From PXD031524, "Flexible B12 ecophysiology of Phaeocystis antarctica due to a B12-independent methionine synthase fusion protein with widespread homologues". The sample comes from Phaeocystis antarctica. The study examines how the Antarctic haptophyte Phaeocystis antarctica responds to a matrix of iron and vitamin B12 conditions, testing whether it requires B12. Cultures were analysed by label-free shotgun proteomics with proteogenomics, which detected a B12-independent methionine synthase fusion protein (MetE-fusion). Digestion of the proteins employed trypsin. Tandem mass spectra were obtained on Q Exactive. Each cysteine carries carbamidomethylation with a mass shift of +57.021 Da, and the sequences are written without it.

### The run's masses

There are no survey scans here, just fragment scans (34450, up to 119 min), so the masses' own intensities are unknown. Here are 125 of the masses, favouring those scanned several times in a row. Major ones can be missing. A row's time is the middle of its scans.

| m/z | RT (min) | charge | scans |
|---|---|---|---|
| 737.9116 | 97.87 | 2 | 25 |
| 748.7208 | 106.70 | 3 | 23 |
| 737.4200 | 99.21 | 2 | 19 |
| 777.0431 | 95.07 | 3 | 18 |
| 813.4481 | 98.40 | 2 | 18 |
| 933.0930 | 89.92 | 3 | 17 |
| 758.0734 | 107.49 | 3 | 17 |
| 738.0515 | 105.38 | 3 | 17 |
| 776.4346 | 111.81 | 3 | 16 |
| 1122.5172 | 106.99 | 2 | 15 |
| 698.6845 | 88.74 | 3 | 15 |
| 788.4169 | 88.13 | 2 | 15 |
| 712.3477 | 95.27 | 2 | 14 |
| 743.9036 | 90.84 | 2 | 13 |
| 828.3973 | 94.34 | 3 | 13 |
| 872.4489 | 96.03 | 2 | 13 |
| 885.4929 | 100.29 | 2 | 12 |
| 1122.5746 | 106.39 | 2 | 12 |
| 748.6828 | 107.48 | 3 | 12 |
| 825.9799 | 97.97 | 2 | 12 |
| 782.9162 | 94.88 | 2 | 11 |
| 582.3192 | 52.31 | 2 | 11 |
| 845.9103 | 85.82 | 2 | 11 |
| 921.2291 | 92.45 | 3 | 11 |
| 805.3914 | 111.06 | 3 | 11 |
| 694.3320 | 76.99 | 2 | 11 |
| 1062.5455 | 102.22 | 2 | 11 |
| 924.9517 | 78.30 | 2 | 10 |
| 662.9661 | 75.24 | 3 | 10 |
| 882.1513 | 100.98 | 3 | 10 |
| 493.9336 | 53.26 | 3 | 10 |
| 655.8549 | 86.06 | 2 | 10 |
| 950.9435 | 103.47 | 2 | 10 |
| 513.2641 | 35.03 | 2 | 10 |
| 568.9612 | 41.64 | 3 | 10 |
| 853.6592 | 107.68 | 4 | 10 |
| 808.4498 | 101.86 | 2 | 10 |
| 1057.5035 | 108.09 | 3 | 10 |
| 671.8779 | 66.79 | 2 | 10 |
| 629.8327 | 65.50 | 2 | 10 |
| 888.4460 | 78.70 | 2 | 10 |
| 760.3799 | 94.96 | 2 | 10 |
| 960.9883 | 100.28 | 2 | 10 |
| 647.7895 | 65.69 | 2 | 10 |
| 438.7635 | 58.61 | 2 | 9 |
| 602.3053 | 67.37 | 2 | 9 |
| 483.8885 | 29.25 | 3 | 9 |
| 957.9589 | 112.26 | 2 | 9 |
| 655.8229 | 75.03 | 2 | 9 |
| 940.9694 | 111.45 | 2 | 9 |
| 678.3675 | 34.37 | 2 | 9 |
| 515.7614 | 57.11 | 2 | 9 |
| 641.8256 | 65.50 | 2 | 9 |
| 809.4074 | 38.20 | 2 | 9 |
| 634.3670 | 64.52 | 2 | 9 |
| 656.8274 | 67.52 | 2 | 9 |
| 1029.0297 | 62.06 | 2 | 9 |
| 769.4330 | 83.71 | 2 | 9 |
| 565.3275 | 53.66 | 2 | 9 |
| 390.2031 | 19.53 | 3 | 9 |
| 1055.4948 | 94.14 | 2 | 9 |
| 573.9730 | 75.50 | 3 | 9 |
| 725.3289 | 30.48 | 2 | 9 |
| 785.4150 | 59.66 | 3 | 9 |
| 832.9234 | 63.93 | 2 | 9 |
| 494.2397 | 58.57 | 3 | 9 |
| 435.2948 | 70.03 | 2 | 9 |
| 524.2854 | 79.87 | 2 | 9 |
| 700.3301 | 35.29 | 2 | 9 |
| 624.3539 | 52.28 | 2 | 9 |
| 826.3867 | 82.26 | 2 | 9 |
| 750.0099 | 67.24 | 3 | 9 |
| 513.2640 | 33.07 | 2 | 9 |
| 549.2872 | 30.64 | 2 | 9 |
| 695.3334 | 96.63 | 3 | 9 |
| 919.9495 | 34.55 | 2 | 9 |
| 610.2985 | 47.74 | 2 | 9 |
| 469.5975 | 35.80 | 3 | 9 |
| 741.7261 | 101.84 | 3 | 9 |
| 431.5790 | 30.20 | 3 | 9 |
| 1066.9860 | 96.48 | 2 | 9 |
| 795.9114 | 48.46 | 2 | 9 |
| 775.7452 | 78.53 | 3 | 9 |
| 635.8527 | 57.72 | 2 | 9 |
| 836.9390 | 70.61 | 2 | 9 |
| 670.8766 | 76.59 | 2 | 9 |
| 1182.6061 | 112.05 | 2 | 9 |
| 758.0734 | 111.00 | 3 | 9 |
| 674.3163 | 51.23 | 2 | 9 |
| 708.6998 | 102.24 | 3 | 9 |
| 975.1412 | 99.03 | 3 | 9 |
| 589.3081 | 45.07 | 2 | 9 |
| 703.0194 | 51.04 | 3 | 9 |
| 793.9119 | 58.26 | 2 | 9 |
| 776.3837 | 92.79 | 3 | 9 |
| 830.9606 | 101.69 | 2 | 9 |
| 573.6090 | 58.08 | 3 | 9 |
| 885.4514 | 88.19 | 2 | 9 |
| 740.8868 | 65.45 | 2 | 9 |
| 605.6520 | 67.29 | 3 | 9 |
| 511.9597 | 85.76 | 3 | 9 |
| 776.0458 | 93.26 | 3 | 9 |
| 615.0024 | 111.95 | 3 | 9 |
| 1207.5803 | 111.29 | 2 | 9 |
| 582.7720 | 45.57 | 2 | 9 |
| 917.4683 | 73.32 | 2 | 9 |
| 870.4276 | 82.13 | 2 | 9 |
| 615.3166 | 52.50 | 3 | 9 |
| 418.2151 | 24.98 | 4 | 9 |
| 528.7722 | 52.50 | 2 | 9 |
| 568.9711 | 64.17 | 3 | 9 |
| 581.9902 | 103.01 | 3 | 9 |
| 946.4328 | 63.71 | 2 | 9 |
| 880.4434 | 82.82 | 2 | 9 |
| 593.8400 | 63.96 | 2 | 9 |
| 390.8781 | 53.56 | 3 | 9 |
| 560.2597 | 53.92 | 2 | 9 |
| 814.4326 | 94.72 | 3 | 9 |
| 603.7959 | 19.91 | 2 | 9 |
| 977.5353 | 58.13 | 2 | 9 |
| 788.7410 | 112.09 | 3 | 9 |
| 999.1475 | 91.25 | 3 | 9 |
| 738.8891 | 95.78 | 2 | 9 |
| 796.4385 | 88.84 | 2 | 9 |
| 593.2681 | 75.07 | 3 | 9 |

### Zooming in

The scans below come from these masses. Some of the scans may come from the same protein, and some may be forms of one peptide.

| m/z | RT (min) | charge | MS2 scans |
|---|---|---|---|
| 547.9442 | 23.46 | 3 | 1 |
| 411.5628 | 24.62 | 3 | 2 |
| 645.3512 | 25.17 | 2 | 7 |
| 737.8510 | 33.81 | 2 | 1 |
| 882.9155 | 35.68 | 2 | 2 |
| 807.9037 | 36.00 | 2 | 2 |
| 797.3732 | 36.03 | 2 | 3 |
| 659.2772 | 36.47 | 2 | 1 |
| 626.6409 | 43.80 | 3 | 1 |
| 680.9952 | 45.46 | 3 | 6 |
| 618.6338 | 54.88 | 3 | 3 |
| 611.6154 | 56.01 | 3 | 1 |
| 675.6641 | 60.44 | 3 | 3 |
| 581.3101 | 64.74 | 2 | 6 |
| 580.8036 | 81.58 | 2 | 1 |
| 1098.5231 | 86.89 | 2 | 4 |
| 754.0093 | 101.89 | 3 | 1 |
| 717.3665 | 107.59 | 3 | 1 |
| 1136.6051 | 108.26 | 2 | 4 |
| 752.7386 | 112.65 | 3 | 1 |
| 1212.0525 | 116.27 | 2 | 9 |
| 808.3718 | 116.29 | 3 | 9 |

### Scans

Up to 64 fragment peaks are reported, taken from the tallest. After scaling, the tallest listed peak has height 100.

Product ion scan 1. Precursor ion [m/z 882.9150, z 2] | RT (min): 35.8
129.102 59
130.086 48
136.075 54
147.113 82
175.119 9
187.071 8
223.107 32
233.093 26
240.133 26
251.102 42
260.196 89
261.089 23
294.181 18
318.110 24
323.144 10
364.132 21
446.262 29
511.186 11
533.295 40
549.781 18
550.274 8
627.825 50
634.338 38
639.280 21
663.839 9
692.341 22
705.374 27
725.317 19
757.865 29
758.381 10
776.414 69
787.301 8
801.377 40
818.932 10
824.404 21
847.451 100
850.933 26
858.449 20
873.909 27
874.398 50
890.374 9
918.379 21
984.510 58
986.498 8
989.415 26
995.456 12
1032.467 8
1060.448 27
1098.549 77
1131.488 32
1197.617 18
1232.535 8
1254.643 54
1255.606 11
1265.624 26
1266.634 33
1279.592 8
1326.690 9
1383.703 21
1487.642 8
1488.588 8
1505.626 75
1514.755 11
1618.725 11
Interpretation: YSMEGVNHAAATSGEIK - secure
Fragment assignments: 129.102 = y1-H2O, 130.086 = y1-NH3, 136.075 = immonium Y, 147.113 = y1, 187.071 = internal-EG, 223.107 = a2, 233.093 = b2-H2O, 251.102 = b2, 260.196 = y2, 261.089 = internal-ME, 318.110 = internal-MEG, 323.144 = internal-NHA, 364.132 = b3-H2O, 446.262 = y4, 511.186 = b4, 533.295 = y5, 549.781 = y11++, 627.825 = y13++, 634.338 = y6, 692.341 = y14++, 705.374 = y7, 757.865 = y15++, 776.414 = y8, 801.377 = y16++, 847.451 = y9, 873.909 = p-H2O++, 874.398 = p-NH3++, 918.379 = b8, 984.510 = y10, 989.415 = b9, 1060.448 = b10, 1098.549 = y11, 1131.488 = b11, 1197.617 = y12, 1232.535 = b12, 1254.643 = y13, 1383.703 = y14, 1487.642 = b15-H2O, 1488.588 = b15-NH3, 1505.626 = b15, 1618.725 = b16

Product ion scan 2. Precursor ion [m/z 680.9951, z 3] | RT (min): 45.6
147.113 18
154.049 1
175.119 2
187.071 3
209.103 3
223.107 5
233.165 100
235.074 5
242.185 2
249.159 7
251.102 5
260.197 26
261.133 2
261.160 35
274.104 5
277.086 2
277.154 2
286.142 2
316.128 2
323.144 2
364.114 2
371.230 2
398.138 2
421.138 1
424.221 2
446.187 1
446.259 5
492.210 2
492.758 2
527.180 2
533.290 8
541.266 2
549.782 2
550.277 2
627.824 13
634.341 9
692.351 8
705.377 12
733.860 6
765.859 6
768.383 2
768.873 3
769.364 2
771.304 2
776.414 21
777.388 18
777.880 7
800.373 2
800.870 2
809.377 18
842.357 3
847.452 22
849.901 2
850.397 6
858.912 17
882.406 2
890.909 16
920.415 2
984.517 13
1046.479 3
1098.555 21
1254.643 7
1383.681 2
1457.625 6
Against scan 1, this peptide measures about 276.15 Da heavier. The peaks in common include that scan's y9, y10, y11, y11++, y13, y13++, y14 and y14++.
Interpretation: FLYSM(+15.99)EGVNHAAATSGEIK - secure
Fragment assignments: 147.113 = y1, 187.071 = internal-EG, 209.103 = internal-HA, 223.107 = internal-YS-CO, 233.165 = a2, 235.074 = internal-SM(+15.99), 242.185 = y2-H2O, 249.159 = internal-LY-CO, 251.102 = internal-YS, 260.197 = y2, 261.160 = b2, 274.104 = internal-SGE, 277.086 = internal-M(+15.99)E, 277.154 = internal-LY, 286.142 = internal-EGV, 323.144 = internal-NHA, 364.114 = internal-SM(+15.99)E, 371.230 = y3-H2O, 398.138 = internal-YSM(+15.99), 421.138 = internal-SM(+15.99)EG, 424.221 = b3, 446.259 = y4, 492.758 = y10++, 527.180 = internal-YSM(+15.99)E, 533.290 = y5, 541.266 = y11-NH3++, 549.782 = y11++, 627.824 = y13++, 634.341 = y6, 692.351 = y14++, 705.377 = y7, 733.860 = y15-CH4SO++, 765.859 = y15++, 776.414 = y8, 800.373 = y16-H2O++, 800.870 = y16-NH3++, 809.377 = y16++, 847.452 = y9, 858.912 = y17-CH4SO++, 890.909 = y17++, 984.517 = y10, 1098.555 = y11, 1254.643 = y13, 1383.681 = y14

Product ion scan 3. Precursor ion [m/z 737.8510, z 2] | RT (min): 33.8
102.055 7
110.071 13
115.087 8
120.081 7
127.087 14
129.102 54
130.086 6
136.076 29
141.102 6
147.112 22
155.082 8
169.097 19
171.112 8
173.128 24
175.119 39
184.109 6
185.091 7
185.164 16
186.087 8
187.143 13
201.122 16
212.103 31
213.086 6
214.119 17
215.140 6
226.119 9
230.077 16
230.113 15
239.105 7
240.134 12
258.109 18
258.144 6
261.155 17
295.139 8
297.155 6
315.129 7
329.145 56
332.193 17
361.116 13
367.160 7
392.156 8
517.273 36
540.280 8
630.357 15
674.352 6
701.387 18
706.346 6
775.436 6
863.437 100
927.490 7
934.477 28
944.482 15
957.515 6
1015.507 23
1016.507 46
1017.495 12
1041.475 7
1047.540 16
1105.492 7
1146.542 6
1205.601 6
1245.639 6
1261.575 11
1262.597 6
Interpretation: VNDMADQALGQANK - secure
Fragment assignments: 129.102 = y1-H2O, 130.086 = y1-NH3, 147.112 = y1, 214.119 = b2, 261.155 = y2, 315.129 = internal-ADQ, 329.145 = b3, 332.193 = y3, 361.116 = internal-NDM, 517.273 = y5, 630.357 = y6, 701.387 = y7, 944.482 = y9, 1015.507 = y10, 1146.542 = y11, 1261.575 = y12

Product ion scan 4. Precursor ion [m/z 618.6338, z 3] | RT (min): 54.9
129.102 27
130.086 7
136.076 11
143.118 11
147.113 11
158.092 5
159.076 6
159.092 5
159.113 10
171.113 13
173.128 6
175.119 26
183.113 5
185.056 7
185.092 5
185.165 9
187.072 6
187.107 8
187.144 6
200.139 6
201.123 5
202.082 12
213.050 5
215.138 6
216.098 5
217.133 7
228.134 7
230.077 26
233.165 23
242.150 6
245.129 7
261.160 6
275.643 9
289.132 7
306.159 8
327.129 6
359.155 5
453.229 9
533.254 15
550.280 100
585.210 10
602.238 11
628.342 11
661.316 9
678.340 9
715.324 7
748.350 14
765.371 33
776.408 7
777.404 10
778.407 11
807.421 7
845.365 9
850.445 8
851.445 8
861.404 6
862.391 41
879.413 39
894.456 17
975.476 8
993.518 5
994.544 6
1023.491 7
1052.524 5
Interpretation: FLKDDENINSQPFMR - secure
Fragment assignments: 158.092 = y1-NH3, 175.119 = y1, 200.139 = internal-NI-CO, 202.082 = internal-NS, 216.098 = internal-SQ, 217.133 = internal-PF-CO, 228.134 = internal-NI, 233.165 = a2, 245.129 = internal-PF, 261.160 = b2, 275.643 = y4++, 289.132 = y2-NH3, 306.159 = y2, 359.155 = internal-KDD, 453.229 = y3, 533.254 = y4-NH3, 550.280 = y4, 661.316 = y5-NH3, 678.340 = y5, 748.350 = b6, 765.371 = y6, 845.365 = b7-NH3, 861.404 = y7-H2O, 862.391 = b7, 879.413 = y7, 975.476 = b8

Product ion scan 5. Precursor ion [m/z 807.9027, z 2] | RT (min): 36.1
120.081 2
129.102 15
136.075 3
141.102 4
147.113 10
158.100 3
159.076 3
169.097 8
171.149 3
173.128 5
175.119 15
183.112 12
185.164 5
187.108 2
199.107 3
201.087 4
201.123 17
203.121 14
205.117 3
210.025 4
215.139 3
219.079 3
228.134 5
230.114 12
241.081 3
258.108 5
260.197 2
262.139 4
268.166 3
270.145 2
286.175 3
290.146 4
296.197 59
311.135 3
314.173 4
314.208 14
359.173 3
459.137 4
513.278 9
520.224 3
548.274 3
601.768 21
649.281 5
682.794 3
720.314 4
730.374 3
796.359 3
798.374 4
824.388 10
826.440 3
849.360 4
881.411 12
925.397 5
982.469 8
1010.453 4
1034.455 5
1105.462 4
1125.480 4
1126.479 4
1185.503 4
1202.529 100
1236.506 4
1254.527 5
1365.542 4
Interpretation: VTLVPAGQEASEEER - secure
Fragment assignments: 141.102 = internal-PA-CO, 159.076 = internal-AS, 169.097 = internal-PA, 173.128 = a2, 175.119 = y1, 183.112 = b2-H2O, 201.087 = internal-EA, 201.123 = b2, 215.139 = internal-TL, 230.114 = internal-QE-CO, 258.108 = internal-QE, 268.166 = internal-VPA, 296.197 = b3-H2O, 314.208 = b3, 601.768 = y11++, 649.281 = y5, 720.314 = y6, 849.360 = y7, 1185.503 = y11-NH3, 1202.529 = y11

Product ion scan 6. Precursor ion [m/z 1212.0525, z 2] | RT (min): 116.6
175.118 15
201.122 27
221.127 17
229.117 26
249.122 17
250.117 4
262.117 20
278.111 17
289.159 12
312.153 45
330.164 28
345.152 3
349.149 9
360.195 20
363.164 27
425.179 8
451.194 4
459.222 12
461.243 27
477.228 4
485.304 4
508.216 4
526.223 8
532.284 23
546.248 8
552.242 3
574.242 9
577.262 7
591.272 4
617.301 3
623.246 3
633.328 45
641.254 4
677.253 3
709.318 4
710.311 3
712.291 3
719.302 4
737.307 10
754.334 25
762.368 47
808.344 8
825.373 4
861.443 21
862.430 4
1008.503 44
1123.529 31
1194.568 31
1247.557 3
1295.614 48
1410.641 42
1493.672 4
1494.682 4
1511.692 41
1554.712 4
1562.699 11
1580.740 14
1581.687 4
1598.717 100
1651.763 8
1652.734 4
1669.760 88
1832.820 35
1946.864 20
Interpretation: DITFNYASTDTADFVETATANR - secure
Fragment assignments: 175.118 = y1, 201.122 = a2, 221.127 = internal-TF-CO, 229.117 = b2, 249.122 = internal-TF, 250.117 = internal-NY-CO, 262.117 = internal-FN, 278.111 = internal-NY, 289.159 = y2, 312.153 = b3-H2O, 330.164 = b3, 345.152 = internal-TFN-H2O, 349.149 = internal-NYA, 360.195 = y3, 363.164 = internal-TFN, 425.179 = internal-FNY, 459.222 = b4-H2O, 461.243 = y4, 477.228 = b4, 526.223 = internal-TFNY, 532.284 = y5, 574.242 = b5-NH3, 591.272 = b5, 633.328 = y6, 737.307 = b6-NH3, 754.334 = b6, 762.368 = y7, 808.344 = b7-NH3, 825.373 = b7, 861.443 = y8, 1008.503 = y9, 1123.529 = y10, 1194.568 = y11, 1295.614 = y12, 1410.641 = y13, 1493.672 = y14-H2O, 1494.682 = y14-H2O isotope, 1511.692 = y14, 1581.687 = y15-NH3, 1598.717 = y15, 1652.734 = y16-NH3, 1669.760 = y16, 1832.820 = y17, 1946.864 = y18

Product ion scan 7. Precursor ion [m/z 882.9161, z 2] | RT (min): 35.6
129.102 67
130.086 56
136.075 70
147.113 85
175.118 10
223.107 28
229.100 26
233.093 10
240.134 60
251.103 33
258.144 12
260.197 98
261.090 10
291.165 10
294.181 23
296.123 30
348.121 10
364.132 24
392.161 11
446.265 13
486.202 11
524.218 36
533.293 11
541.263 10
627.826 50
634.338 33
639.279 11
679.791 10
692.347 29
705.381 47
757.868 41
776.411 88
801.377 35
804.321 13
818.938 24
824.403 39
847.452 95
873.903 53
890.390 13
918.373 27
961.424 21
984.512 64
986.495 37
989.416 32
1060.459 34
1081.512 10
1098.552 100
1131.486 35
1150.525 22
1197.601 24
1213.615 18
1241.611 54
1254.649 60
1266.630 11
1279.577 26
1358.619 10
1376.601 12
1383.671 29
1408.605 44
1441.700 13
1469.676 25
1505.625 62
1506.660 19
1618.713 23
Same precursor as scan 1 and at about the same time. Shared peaks include scan 1's y9, y10, y11, y13, y13++, y14++, y15++ and y16++.
Interpretation: YSMEGVNHAAATSGEIK - secure
Fragment assignments: 129.102 = y1-H2O, 130.086 = y1-NH3, 136.075 = immonium Y, 147.113 = y1, 223.107 = a2, 233.093 = b2-H2O, 251.103 = b2, 260.197 = y2, 261.090 = internal-ME, 348.121 = internal-SME, 364.132 = b3-H2O, 446.265 = y4, 486.202 = b9-H2O++, 533.293 = y5, 541.263 = y11-NH3++, 627.826 = y13++, 634.338 = y6, 679.791 = b14-H2O++, 692.347 = y14++, 705.381 = y7, 757.868 = y15++, 776.411 = y8, 801.377 = y16++, 847.452 = y9, 873.903 = p-H2O++, 918.373 = b8, 961.424 = a9, 984.512 = y10, 989.416 = b9, 1060.459 = b10, 1081.512 = y11-NH3, 1098.552 = y11, 1131.486 = b11, 1254.649 = y13, 1376.601 = b14, 1383.671 = y14, 1505.625 = b15, 1618.713 = b16

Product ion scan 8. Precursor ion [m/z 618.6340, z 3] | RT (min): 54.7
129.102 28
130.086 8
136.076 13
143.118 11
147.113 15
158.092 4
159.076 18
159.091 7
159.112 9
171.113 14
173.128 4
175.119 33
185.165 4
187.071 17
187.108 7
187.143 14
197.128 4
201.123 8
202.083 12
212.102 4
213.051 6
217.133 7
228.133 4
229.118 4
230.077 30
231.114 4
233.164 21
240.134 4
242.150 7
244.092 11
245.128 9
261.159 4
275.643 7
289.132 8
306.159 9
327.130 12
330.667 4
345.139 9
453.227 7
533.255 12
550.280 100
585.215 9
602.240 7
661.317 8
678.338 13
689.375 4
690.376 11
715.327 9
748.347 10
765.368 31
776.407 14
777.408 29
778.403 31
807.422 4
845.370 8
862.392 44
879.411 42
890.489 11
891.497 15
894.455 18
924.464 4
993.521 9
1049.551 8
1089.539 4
The same precursor as scan 4 and at about the same time. Shared peaks include that scan's y1, y2, y3, y4, y4++, y5, y6 and y7.
Interpretation: FLKDDENINSQPFMR - secure
Fragment assignments: 158.092 = y1-NH3, 175.119 = y1, 202.083 = internal-NS, 217.133 = internal-PF-CO, 228.133 = internal-NI, 233.164 = a2, 244.092 = internal-EN, 245.128 = internal-PF, 261.159 = b2, 275.643 = y4++, 289.132 = y2-NH3, 306.159 = y2, 453.227 = y3, 533.255 = y4-NH3, 550.280 = y4, 661.317 = y5-NH3, 678.338 = y5, 748.347 = b6, 765.368 = y6, 845.370 = b7-NH3, 862.392 = b7, 879.411 = y7

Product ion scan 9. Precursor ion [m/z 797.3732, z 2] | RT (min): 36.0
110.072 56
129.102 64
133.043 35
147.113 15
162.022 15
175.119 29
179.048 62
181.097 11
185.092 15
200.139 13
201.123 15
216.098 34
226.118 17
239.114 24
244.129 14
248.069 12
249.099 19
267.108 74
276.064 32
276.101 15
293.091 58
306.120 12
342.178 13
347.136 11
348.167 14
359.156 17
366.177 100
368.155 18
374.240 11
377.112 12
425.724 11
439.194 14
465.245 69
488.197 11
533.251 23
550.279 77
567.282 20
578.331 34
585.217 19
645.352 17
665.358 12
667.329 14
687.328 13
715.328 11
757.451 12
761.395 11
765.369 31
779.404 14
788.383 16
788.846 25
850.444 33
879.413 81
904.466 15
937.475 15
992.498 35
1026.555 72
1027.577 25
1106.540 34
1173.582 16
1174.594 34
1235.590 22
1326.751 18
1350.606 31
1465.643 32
Against scan 4, the neutral mass is about 260.15 Da lighter. Shared peaks include that scan's y1, y4, y6 and y7. Shifted by that mass: scan 4's b6 to 488.197 (b4 here), b8 to 715.328 (b6 here).
Interpretation: KDDENINSQPFMR - secure
Fragment assignments: 175.119 = y1, 226.118 = b2-H2O, 244.129 = b2, 342.178 = internal-NIN, 359.156 = b3, 488.197 = b4, 533.251 = y4-NH3, 550.279 = y4, 585.217 = b5-NH3, 687.328 = a6, 715.328 = b6, 765.369 = y6, 788.846 = p-NH3++, 879.413 = y7, 992.498 = y8, 1106.540 = y9, 1235.590 = y10, 1350.606 = y11, 1465.643 = y12

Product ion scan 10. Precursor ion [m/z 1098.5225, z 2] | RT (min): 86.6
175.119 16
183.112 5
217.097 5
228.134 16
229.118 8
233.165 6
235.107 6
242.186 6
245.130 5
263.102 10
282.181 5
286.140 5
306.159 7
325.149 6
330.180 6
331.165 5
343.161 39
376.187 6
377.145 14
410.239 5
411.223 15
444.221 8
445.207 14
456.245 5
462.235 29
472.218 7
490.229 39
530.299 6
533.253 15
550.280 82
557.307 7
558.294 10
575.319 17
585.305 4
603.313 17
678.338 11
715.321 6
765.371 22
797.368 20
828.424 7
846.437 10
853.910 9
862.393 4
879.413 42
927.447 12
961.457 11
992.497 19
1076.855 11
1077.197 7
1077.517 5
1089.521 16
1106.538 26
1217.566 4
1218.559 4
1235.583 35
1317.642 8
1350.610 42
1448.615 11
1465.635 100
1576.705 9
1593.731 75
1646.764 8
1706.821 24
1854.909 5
Relative to scan 8, this peptide measures about 342.15 Da heavier. Shared peaks include scan 8's y1, y2, y4, y5, y6 and y7. Moved by the same mass: scan 8's b2 to 603.313 (b6 here).
Interpretation: GGLDFLKDDENINSQPFMR - secure
Fragment assignments: 175.119 = y1, 228.134 = b3, 229.118 = internal-LD, 235.107 = internal-DF-CO, 242.186 = internal-LK, 245.130 = internal-PF, 263.102 = internal-DF, 286.140 = internal-GLD, 306.159 = y2, 325.149 = b4-H2O, 343.161 = b4, 376.187 = internal-LDF, 462.235 = a5, 472.218 = b5-H2O, 490.229 = b5, 533.253 = y4-NH3, 550.280 = y4, 575.319 = a6, 585.305 = b6-H2O, 603.313 = b6, 678.338 = y5, 765.371 = y6, 797.368 = y13++, 828.424 = b8-H2O, 846.437 = b8, 853.910 = y14++, 862.393 = y7-NH3, 879.413 = y7, 927.447 = y15++, 961.457 = b9, 992.497 = y8, 1089.521 = p-H2O++, 1106.538 = y9, 1217.566 = y10-H2O, 1218.559 = y10-NH3, 1235.583 = y10, 1317.642 = b12, 1350.610 = y11, 1448.615 = y12-NH3, 1465.635 = y12, 1576.705 = y13-NH3, 1593.731 = y13, 1646.764 = b15, 1706.821 = y14

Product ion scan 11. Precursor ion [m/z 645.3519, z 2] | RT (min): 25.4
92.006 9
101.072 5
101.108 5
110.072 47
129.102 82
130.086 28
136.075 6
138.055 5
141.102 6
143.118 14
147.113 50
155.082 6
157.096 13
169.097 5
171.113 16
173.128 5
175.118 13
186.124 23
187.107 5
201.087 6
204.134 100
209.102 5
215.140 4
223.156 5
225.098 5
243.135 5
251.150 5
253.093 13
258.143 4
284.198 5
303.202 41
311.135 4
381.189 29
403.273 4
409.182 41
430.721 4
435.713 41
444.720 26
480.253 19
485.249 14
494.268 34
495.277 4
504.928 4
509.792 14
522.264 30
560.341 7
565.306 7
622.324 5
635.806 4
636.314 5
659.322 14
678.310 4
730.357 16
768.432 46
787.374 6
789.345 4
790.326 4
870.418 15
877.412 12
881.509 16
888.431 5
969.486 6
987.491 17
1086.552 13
Interpretation: GVDHIHAGTVVGK - secure
Fragment assignments: 101.108 = immonium K, 110.072 = immonium H, 129.102 = a2, 130.086 = y1-NH3, 147.113 = y1, 157.096 = b2, 186.124 = y2-H2O, 187.107 = y2-NH3, 204.134 = y2, 209.102 = internal-HA, 223.156 = internal-HI-CO, 225.098 = internal-DH-CO, 251.150 = internal-HI, 253.093 = internal-DH, 258.143 = internal-GTV, 303.202 = y3, 381.189 = a4, 409.182 = b4, 435.713 = b9-H2O++, 444.720 = b9++, 485.249 = b10-H2O++, 494.268 = a5, 509.792 = y10++, 522.264 = b5, 560.341 = y6, 659.322 = b6, 730.357 = b7, 768.432 = y8, 787.374 = b8, 870.418 = b9-H2O, 881.509 = y9, 888.431 = b9, 969.486 = b10-H2O, 987.491 = b10, 1086.552 = b11

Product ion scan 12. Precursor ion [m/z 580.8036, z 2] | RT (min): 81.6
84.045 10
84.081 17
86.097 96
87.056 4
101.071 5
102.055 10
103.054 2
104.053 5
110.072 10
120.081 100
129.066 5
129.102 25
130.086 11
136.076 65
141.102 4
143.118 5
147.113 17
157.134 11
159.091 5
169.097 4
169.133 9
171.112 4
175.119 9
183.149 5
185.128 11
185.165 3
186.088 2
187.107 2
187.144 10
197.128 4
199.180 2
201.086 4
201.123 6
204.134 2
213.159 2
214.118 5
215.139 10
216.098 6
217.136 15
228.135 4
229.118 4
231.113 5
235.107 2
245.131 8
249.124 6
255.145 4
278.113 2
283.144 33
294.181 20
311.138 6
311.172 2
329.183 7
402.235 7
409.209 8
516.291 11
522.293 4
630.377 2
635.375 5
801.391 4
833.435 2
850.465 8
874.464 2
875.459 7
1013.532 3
Interpretation: FYNTLLDFK - secure
Fragment assignments: 84.081 = immonium K-NH3, 86.097 = immonium L/I, 87.056 = immonium N, 120.081 = immonium F, 129.102 = y1-H2O, 130.086 = y1-NH3, 136.076 = immonium Y, 147.113 = y1, 187.144 = internal-TL-CO, 197.128 = internal-TL-H2O, 201.123 = internal-LD-CO, 215.139 = internal-TL, 216.098 = internal-NT, 229.118 = internal-LD, 278.113 = internal-YN, 283.144 = a2, 294.181 = y2, 311.138 = b2, 311.172 = internal-NTL-H2O, 329.183 = internal-NTL, 409.209 = y3, 522.293 = y4, 635.375 = y5, 833.435 = y7-NH3, 850.465 = y7, 1013.532 = y8

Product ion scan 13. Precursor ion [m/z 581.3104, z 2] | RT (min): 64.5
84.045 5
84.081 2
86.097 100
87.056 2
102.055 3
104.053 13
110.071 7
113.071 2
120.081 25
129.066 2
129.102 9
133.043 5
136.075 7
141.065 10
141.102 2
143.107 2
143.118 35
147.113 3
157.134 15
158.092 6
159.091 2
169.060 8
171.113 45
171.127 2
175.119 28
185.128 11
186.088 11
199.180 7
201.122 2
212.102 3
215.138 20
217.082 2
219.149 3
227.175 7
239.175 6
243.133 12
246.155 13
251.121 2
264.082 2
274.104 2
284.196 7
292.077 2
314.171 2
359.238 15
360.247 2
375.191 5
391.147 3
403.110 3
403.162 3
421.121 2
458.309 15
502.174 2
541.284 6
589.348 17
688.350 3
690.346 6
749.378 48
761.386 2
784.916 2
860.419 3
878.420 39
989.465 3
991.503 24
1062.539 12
Interpretation: VALECMVLAR - secure
Fragment assignments: 84.045 = immonium E-H2O, 86.097 = immonium L/I, 102.055 = immonium E, 104.053 = immonium M, 133.043 = immonium C(cam), 143.118 = a2, 157.134 = internal-AL-CO, 158.092 = y1-NH3, 171.113 = b2, 175.119 = y1, 185.128 = internal-AL, 215.138 = internal-LE-CO, 243.133 = internal-LE, 246.155 = y2, 264.082 = internal-CM-CO, 284.196 = b3, 292.077 = internal-CM, 314.171 = internal-ALE, 359.238 = y3, 375.191 = y6++, 391.147 = internal-CMV, 403.110 = internal-ECM-H2O, 403.162 = internal-LEC, 421.121 = internal-ECM, 458.309 = y4, 589.348 = y5, 749.378 = y6, 878.420 = y7, 991.503 = y8, 1062.539 = y9

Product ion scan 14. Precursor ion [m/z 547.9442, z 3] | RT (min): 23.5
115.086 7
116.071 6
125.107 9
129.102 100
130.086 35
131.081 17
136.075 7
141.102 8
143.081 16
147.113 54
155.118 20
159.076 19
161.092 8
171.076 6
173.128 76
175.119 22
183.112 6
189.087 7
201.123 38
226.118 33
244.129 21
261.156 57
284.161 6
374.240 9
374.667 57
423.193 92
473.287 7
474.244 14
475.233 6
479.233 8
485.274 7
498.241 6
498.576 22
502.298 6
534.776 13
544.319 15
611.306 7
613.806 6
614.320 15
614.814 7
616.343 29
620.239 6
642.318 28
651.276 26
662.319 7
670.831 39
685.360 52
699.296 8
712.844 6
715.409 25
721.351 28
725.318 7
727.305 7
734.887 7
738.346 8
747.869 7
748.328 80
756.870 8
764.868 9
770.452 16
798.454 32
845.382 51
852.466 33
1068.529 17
Interpretation: LSTGGGTSEHVNQLNK - secure
Fragment assignments: 129.102 = y1-H2O, 130.086 = y1-NH3, 131.081 = y2++, 147.113 = y1, 159.076 = internal-TG, 161.092 = internal-ST-CO, 171.076 = internal-ST-H2O, 173.128 = a2, 183.112 = b2-H2O, 189.087 = internal-ST, 201.123 = b2, 244.129 = y2-NH3, 261.156 = y2, 284.161 = b3-H2O, 374.240 = y3, 479.233 = internal-HVNQ, 485.274 = y4-NH3, 502.298 = y4, 534.776 = y9++, 613.806 = y11++, 616.343 = y5, 642.318 = y12++, 662.319 = y13-NH3++, 670.831 = y13++, 712.844 = y14-NH3++, 715.409 = y6, 721.351 = y14++, 764.868 = y15++, 852.466 = y7

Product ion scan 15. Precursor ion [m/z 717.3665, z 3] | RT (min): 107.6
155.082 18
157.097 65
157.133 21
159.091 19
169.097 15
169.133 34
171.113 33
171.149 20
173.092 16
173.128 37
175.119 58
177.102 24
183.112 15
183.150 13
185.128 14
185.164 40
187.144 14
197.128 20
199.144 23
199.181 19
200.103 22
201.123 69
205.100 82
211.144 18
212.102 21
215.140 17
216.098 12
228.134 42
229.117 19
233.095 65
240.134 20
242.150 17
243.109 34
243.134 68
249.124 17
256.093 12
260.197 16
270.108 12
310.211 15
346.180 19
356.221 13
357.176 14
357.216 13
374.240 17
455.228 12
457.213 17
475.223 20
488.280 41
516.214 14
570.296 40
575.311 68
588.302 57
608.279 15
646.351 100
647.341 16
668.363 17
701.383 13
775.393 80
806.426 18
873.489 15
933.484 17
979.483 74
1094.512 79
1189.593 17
Interpretation: TMLELLNQLDGFEASNNIK - secure
Fragment assignments: 201.123 = internal-LD-CO, 205.100 = a2, 215.140 = internal-LE-CO, 228.134 = internal-LN, 229.117 = internal-LD, 233.095 = b2, 242.150 = internal-QL, 243.109 = internal-NQ, 243.134 = internal-LE, 260.197 = y2, 346.180 = b3, 357.176 = internal-QLD, 357.216 = y3-NH3, 374.240 = y3, 457.213 = b4-H2O, 475.223 = b4, 488.280 = y4, 570.296 = b5-H2O, 575.311 = y5, 588.302 = b5, 646.351 = y6, 701.383 = b6, 775.393 = y7, 979.483 = y9, 1094.512 = y10, 1189.593 = y11-H2O

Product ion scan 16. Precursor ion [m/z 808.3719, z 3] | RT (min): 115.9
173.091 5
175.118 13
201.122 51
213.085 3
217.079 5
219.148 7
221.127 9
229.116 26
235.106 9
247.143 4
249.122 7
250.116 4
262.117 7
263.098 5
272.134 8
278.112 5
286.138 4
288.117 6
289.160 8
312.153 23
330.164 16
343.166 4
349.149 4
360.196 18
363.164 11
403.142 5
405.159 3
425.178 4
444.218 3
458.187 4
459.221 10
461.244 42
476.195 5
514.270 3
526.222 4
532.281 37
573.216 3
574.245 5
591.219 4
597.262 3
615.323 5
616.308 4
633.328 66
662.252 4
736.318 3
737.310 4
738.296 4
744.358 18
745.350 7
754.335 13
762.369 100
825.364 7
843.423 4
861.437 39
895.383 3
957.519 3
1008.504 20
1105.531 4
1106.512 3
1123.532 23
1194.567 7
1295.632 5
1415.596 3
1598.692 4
The same neutral mass as scan 6, in a different charge state. The peaks in common include scan 6's y4, y5, y6, y7, y8, y9, y10 and y11.
Interpretation: DITFNYASTDTADFVETATANR - secure
Fragment assignments: 173.091 = internal-TA, 175.118 = y1, 201.122 = a2, 217.079 = internal-TD, 219.148 = internal-FV-CO, 221.127 = internal-TF-CO, 229.116 = b2, 235.106 = internal-YA, 247.143 = internal-FV, 249.122 = internal-TF, 250.116 = internal-NY-CO, 262.117 = internal-FN, 272.134 = y2-NH3, 278.112 = internal-NY, 288.117 = internal-DTA, 289.160 = y2, 312.153 = b3-H2O, 330.164 = b3, 343.166 = y3-NH3, 349.149 = internal-NYA, 360.196 = y3, 363.164 = internal-TFN, 403.142 = internal-DTAD, 405.159 = internal-STDT, 425.178 = internal-FNY, 444.218 = y4-NH3, 459.221 = b4-H2O, 461.244 = y4, 514.270 = y5-H2O, 526.222 = internal-TFNY, 532.281 = y5, 574.245 = b5-NH3, 633.328 = y6, 736.318 = b6-H2O, 737.310 = b6-NH3, 744.358 = y7-H2O, 754.335 = b6, 762.369 = y7, 825.364 = b7, 843.423 = y8-H2O, 861.437 = y8, 895.383 = b8-NH3, 1008.504 = y9, 1106.512 = y10-NH3, 1123.532 = y10, 1194.567 = y11, 1415.596 = b13

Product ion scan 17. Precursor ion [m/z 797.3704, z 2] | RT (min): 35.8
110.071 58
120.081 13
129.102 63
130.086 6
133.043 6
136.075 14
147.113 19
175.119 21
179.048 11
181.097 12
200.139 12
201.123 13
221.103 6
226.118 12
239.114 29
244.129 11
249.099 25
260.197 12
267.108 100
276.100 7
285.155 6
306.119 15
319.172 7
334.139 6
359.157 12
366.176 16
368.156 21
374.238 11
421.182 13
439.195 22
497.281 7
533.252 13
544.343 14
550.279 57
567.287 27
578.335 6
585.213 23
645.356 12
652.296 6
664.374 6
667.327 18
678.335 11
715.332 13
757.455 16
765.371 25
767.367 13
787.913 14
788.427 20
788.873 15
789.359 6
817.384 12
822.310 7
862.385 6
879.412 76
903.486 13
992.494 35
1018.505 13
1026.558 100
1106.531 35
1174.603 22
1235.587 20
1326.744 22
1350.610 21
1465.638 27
Same precursor as scan 9 and at about the same time. The peaks in common include scan 9's y4, y6, y7, y8, y9, y10, y11 and y12.
Interpretation: KDDENINSQPFMR - secure
Fragment assignments: 120.081 = immonium F, 175.119 = y1, 226.118 = b2-H2O, 244.129 = b2, 359.157 = b3, 533.252 = y4-NH3, 550.279 = y4, 585.213 = b5-NH3, 678.335 = y5, 715.332 = b6, 765.371 = y6, 862.385 = y7-NH3, 879.412 = y7, 992.494 = y8, 1106.531 = y9, 1235.587 = y10, 1350.610 = y11, 1465.638 = y12

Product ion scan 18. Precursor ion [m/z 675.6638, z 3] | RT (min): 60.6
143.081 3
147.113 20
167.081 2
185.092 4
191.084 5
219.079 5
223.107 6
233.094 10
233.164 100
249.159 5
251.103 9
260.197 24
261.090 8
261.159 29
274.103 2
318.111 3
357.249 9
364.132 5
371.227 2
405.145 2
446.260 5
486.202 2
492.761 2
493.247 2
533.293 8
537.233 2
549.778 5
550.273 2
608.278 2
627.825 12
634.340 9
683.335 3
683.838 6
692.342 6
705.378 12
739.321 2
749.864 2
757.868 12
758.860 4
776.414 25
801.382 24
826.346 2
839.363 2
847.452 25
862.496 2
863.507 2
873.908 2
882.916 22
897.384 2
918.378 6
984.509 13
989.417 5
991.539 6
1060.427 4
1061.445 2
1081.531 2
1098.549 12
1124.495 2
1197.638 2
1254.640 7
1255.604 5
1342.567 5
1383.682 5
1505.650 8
Compared with scan 2, this peptide measures about 15.99 Da lighter. Shared peaks include scan 2's y10, y10++, y11, y11++, y13, y13++, y14 and y14++. Shifted by that mass, divided by the ion's charge: that scan's y15++ to 757.868, y16++ to 801.382, y17++ to 882.916.
Interpretation: FLYSMEGVNHAAATSGEIK - secure
Fragment assignments: 143.081 = internal-AA, 147.113 = y1, 191.084 = internal-SM-CO, 219.079 = internal-SM, 223.107 = internal-YS-CO, 233.094 = internal-ME-CO, 233.164 = a2, 251.103 = internal-YS, 260.197 = y2, 261.090 = internal-ME, 261.159 = b2, 274.103 = internal-SGE, 318.111 = internal-MEG, 371.227 = y3-H2O, 405.145 = internal-SMEG, 446.260 = y4, 492.761 = y10++, 493.247 = b4-H2O, 533.293 = y5, 549.778 = y11++, 627.825 = y13++, 634.340 = y6, 683.335 = y14-H2O++, 683.838 = y14-NH3++, 692.342 = y14++, 705.378 = y7, 757.868 = y15++, 776.414 = y8, 801.382 = y16++, 847.452 = y9, 873.908 = y17-H2O++, 882.916 = y17++, 984.509 = y10, 1081.531 = y11-NH3, 1098.549 = y11, 1254.640 = y13, 1383.682 = y14

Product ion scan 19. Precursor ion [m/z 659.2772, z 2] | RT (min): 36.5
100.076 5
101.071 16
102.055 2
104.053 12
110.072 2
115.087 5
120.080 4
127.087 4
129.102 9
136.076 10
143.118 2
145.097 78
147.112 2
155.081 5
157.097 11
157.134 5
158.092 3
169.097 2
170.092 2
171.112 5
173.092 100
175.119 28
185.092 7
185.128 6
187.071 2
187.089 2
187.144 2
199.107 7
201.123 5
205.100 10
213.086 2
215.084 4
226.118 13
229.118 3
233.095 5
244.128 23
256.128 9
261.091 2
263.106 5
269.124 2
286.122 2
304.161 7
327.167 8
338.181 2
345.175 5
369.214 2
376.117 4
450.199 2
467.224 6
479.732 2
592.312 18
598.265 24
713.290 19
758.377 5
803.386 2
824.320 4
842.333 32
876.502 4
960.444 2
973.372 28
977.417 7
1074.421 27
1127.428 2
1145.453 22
Interpretation: TAATMEDMYER - secure
Fragment assignments: 102.055 = immonium E, 104.053 = immonium M, 136.076 = immonium Y, 145.097 = a2, 155.081 = b2-H2O, 158.092 = y1-NH3, 173.092 = b2, 175.119 = y1, 205.100 = internal-TM-CO, 215.084 = internal-TM-H2O, 226.118 = b3-H2O, 233.095 = internal-TM, 244.128 = b3, 261.091 = internal-ME, 304.161 = y2, 327.167 = b4-H2O, 345.175 = b4, 376.117 = internal-MED, 450.199 = y3-NH3, 467.224 = y3, 598.265 = y4, 713.290 = y5, 824.320 = y6-H2O, 842.333 = y6, 973.372 = y7, 1074.421 = y8, 1145.453 = y9

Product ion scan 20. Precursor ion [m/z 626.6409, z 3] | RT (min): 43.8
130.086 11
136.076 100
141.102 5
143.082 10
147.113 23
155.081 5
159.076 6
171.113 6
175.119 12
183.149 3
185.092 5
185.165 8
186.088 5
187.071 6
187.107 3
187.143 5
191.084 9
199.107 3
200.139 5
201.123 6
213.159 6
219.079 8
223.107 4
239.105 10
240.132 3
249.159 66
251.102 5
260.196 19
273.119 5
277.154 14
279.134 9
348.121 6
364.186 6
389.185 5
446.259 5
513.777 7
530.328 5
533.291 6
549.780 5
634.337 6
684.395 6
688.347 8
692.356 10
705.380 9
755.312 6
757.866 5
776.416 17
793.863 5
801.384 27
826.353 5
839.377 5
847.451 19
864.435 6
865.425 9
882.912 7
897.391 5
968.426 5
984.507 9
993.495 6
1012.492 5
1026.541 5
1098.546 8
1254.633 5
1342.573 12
Against scan 7, this peptide measures about 113.08 Da heavier. Shared peaks include scan 7's y8, y9, y10, y11, y13, y14++, y15++ and y16++. Moved by the same mass: scan 7's b2 to 364.186 (b3 here).
Interpretation: LYSMEGVNHAAATSGEIK - secure
Fragment assignments: 130.086 = y1-NH3, 136.076 = immonium Y, 143.082 = internal-AA, 147.113 = y1, 159.076 = internal-EG-CO, 187.071 = internal-EG, 191.084 = internal-SM-CO, 219.079 = internal-SM, 223.107 = internal-YS-CO, 249.159 = a2, 251.102 = internal-YS, 260.196 = y2, 277.154 = b2, 348.121 = internal-SME, 364.186 = b3, 446.259 = y4, 533.291 = y5, 549.780 = y11++, 634.337 = y6, 688.347 = y7-NH3, 692.356 = y14++, 705.380 = y7, 757.866 = y15++, 776.416 = y8, 801.384 = y16++, 847.451 = y9, 882.912 = y17++, 984.507 = y10, 1098.546 = y11, 1254.633 = y13

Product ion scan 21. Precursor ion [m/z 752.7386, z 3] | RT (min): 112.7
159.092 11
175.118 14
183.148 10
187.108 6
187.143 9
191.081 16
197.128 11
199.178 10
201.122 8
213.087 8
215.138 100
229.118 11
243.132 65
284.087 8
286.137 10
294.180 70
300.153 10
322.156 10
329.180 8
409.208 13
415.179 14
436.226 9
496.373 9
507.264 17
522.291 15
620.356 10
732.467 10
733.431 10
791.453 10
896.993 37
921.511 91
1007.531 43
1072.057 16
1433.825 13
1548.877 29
Interpretation: LEGDPLMIK(+42.05)GFYNTLLDFK - outside chance
Fragment assignments: 201.122 = internal-LD-CO, 213.087 = internal-DP, 215.138 = a2, 229.118 = internal-LD, 243.132 = b2, 294.180 = y2, 300.153 = b3, 329.180 = internal-NTL, 409.208 = y3, 415.179 = b4, 507.264 = y8++, 522.291 = y4, 921.511 = y15++, 1007.531 = y17++, 1072.057 = y18++

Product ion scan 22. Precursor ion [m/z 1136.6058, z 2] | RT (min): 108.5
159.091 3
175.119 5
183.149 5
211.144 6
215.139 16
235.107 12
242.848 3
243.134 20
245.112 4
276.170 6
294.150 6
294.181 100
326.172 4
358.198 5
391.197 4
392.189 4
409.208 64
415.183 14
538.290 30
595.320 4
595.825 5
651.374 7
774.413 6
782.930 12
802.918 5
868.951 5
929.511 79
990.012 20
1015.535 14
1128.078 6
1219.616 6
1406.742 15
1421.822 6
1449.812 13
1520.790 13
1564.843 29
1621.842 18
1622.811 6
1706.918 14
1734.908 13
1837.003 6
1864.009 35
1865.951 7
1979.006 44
Interpretation: LEGDPLM(+15.99)IK(+42.05)GFYNTLLDFK - outside chance
Fragment assignments: 183.149 = internal-PL-CO, 211.144 = internal-PL, 215.139 = a2, 243.134 = b2, 276.170 = y2-H2O, 294.181 = y2, 326.172 = internal-DPL, 391.197 = y3-H2O, 409.208 = y3, 415.183 = b4, 929.511 = y15++, 990.012 = b17++, 1015.535 = y17++, 1128.078 = p-NH3++, 1979.006 = b17

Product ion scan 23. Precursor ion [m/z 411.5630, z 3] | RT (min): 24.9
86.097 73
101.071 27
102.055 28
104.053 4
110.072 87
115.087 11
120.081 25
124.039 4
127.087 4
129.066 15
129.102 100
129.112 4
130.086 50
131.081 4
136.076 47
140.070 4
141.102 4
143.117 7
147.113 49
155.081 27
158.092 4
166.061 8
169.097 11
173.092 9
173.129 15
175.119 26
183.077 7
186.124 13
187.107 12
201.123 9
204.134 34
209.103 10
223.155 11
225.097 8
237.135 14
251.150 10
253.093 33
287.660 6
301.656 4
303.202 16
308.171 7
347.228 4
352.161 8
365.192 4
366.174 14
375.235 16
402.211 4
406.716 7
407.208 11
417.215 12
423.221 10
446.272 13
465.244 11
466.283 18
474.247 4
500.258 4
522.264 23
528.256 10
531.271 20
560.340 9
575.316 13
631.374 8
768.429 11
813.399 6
Relative to scan 11, this peptide measures about 57.02 Da lighter. The peaks in common include scan 11's y1, y2, y3, y6 and y8. Moved by the same mass: scan 11's b4 to 352.161 (b3 here), b5 to 465.244 (b4 here).
Interpretation: VDHIHAGTVVGK - secure
Fragment assignments: 86.097 = immonium L/I, 110.072 = immonium H, 129.102 = y1-H2O, 130.086 = y1-NH3, 147.113 = y1, 186.124 = y2-H2O, 187.107 = a2, 204.134 = y2, 301.656 = b5++, 303.202 = y3, 352.161 = b3, 366.174 = internal-DHI, 407.208 = b8-H2O++, 465.244 = b4, 560.340 = y6, 631.374 = y7, 768.429 = y8, 813.399 = b8-H2O

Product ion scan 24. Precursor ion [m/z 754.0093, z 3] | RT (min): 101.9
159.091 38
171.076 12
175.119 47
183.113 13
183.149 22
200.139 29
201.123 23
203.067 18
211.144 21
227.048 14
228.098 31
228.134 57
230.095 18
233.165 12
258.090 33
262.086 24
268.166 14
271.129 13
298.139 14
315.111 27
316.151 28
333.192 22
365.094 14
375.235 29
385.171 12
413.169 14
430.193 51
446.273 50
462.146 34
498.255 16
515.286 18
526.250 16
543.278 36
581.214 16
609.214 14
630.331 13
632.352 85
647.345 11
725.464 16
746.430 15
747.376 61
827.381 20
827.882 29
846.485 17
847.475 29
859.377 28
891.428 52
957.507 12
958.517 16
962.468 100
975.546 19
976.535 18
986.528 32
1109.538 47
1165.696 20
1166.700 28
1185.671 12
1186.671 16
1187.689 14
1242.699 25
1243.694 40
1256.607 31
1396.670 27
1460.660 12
Interpretation: no confident match

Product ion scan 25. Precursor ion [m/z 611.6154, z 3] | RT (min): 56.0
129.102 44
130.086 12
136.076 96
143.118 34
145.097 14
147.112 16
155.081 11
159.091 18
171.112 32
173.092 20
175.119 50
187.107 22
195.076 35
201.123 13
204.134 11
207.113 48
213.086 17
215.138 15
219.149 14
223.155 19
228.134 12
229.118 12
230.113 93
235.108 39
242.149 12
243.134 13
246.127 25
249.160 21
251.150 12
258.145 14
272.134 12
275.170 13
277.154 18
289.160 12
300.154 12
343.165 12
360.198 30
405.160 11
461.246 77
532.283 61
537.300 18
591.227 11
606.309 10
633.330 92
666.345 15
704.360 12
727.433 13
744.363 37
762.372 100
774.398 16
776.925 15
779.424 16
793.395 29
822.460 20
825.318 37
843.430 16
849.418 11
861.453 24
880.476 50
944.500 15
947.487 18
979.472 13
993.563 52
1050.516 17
Relative to scan 6, this peptide measures about 590.27 Da lighter. Recurring here: that scan's y1, y2, y3, y4, y5, y6 and y7. Moved by the same mass: that scan's b7 to 235.108 (b2 here).
Interpretation: YASTDTADFVETATANR - secure
Fragment assignments: 136.076 = immonium Y, 145.097 = internal-TA-CO, 155.081 = internal-TA-H2O, 173.092 = internal-TA, 175.119 = y1, 201.123 = internal-VE-CO, 207.113 = a2, 229.118 = internal-VE, 235.108 = b2, 272.134 = y2-NH3, 289.160 = y2, 360.198 = y3, 405.160 = internal-STDT, 461.246 = y4, 532.283 = y5, 633.330 = y6, 744.363 = y7-H2O, 762.372 = y7, 825.318 = b8, 843.430 = y8-H2O

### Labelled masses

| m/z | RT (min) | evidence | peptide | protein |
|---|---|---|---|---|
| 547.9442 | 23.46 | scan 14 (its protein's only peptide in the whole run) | LSTGGGTSEHVNQLNK | Helicase ATP-binding domain-containing protein (A0A7S0HAR4) (rests on one peptide) |
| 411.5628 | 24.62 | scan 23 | VDHIHAGTVVGK | rbcL |
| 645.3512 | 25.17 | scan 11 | GVDHIHAGTVVGK | rbcL |
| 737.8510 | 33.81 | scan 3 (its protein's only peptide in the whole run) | VNDMADQALGQANK | Phospholipid scramblase (A0A7S0ETC3) (rests on one peptide) |
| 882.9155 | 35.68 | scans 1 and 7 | YSMEGVNHAAATSGEIK | rbcL |
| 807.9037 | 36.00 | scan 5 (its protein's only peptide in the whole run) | VTLVPAGQEASEEER | J domain-containing protein (A0A7S0DXG5) (rests on one peptide) |
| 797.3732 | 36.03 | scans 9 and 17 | KDDENINSQPFMR | rbcL |
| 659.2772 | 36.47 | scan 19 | TAATMEDMYER | rbcL |
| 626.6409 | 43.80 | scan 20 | LYSMEGVNHAAATSGEIK | rbcL |
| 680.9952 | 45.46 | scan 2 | FLYSM(+15.99)EGVNHAAATSGEIK | rbcL |
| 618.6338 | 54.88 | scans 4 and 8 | FLKDDENINSQPFMR | rbcL |
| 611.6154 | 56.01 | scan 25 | YASTDTADFVETATANR | rbcL |
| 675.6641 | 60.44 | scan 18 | FLYSMEGVNHAAATSGEIK | rbcL |
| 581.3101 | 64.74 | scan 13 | VALECMVLAR | rbcL |
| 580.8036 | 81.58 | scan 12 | FYNTLLDFK | rbcL |
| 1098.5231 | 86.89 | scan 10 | GGLDFLKDDENINSQPFMR | rbcL |
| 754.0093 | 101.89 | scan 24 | not assigned | - |
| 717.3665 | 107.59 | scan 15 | TMLELLNQLDGFEASNNIK | AAA ATPase AAA+ lid domain-containing protein (A0A7S0HIR7) |
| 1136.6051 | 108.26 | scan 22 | LEGDPLM(+15.99)IK(+42.05)GFYNTLLDFK (only a guess) | rbcL, if the peptide is right |
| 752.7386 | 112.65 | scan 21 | LEGDPLMIK(+42.05)GFYNTLLDFK (only a guess) | rbcL, if the peptide is right |
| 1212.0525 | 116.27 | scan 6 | DITFNYASTDTADFVETATANR | rbcL |
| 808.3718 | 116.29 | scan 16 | DITFNYASTDTADFVETATANR | rbcL |

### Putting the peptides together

- Scans 1, 2, 4, 6, 7, 8, 9, 10, 11, 12, 13, 16, 17, 18, 19, 20, 23 and 25: 13 peptides of Ribulose bisphosphate carboxylase large chain (rbcL, G9FID8). These scans cover residues 199-217, 222-240, 247-257, 325-337, 348-356, 425-434 and 467-488 of its 488 residues. Scans 21 and 22 may belong here too.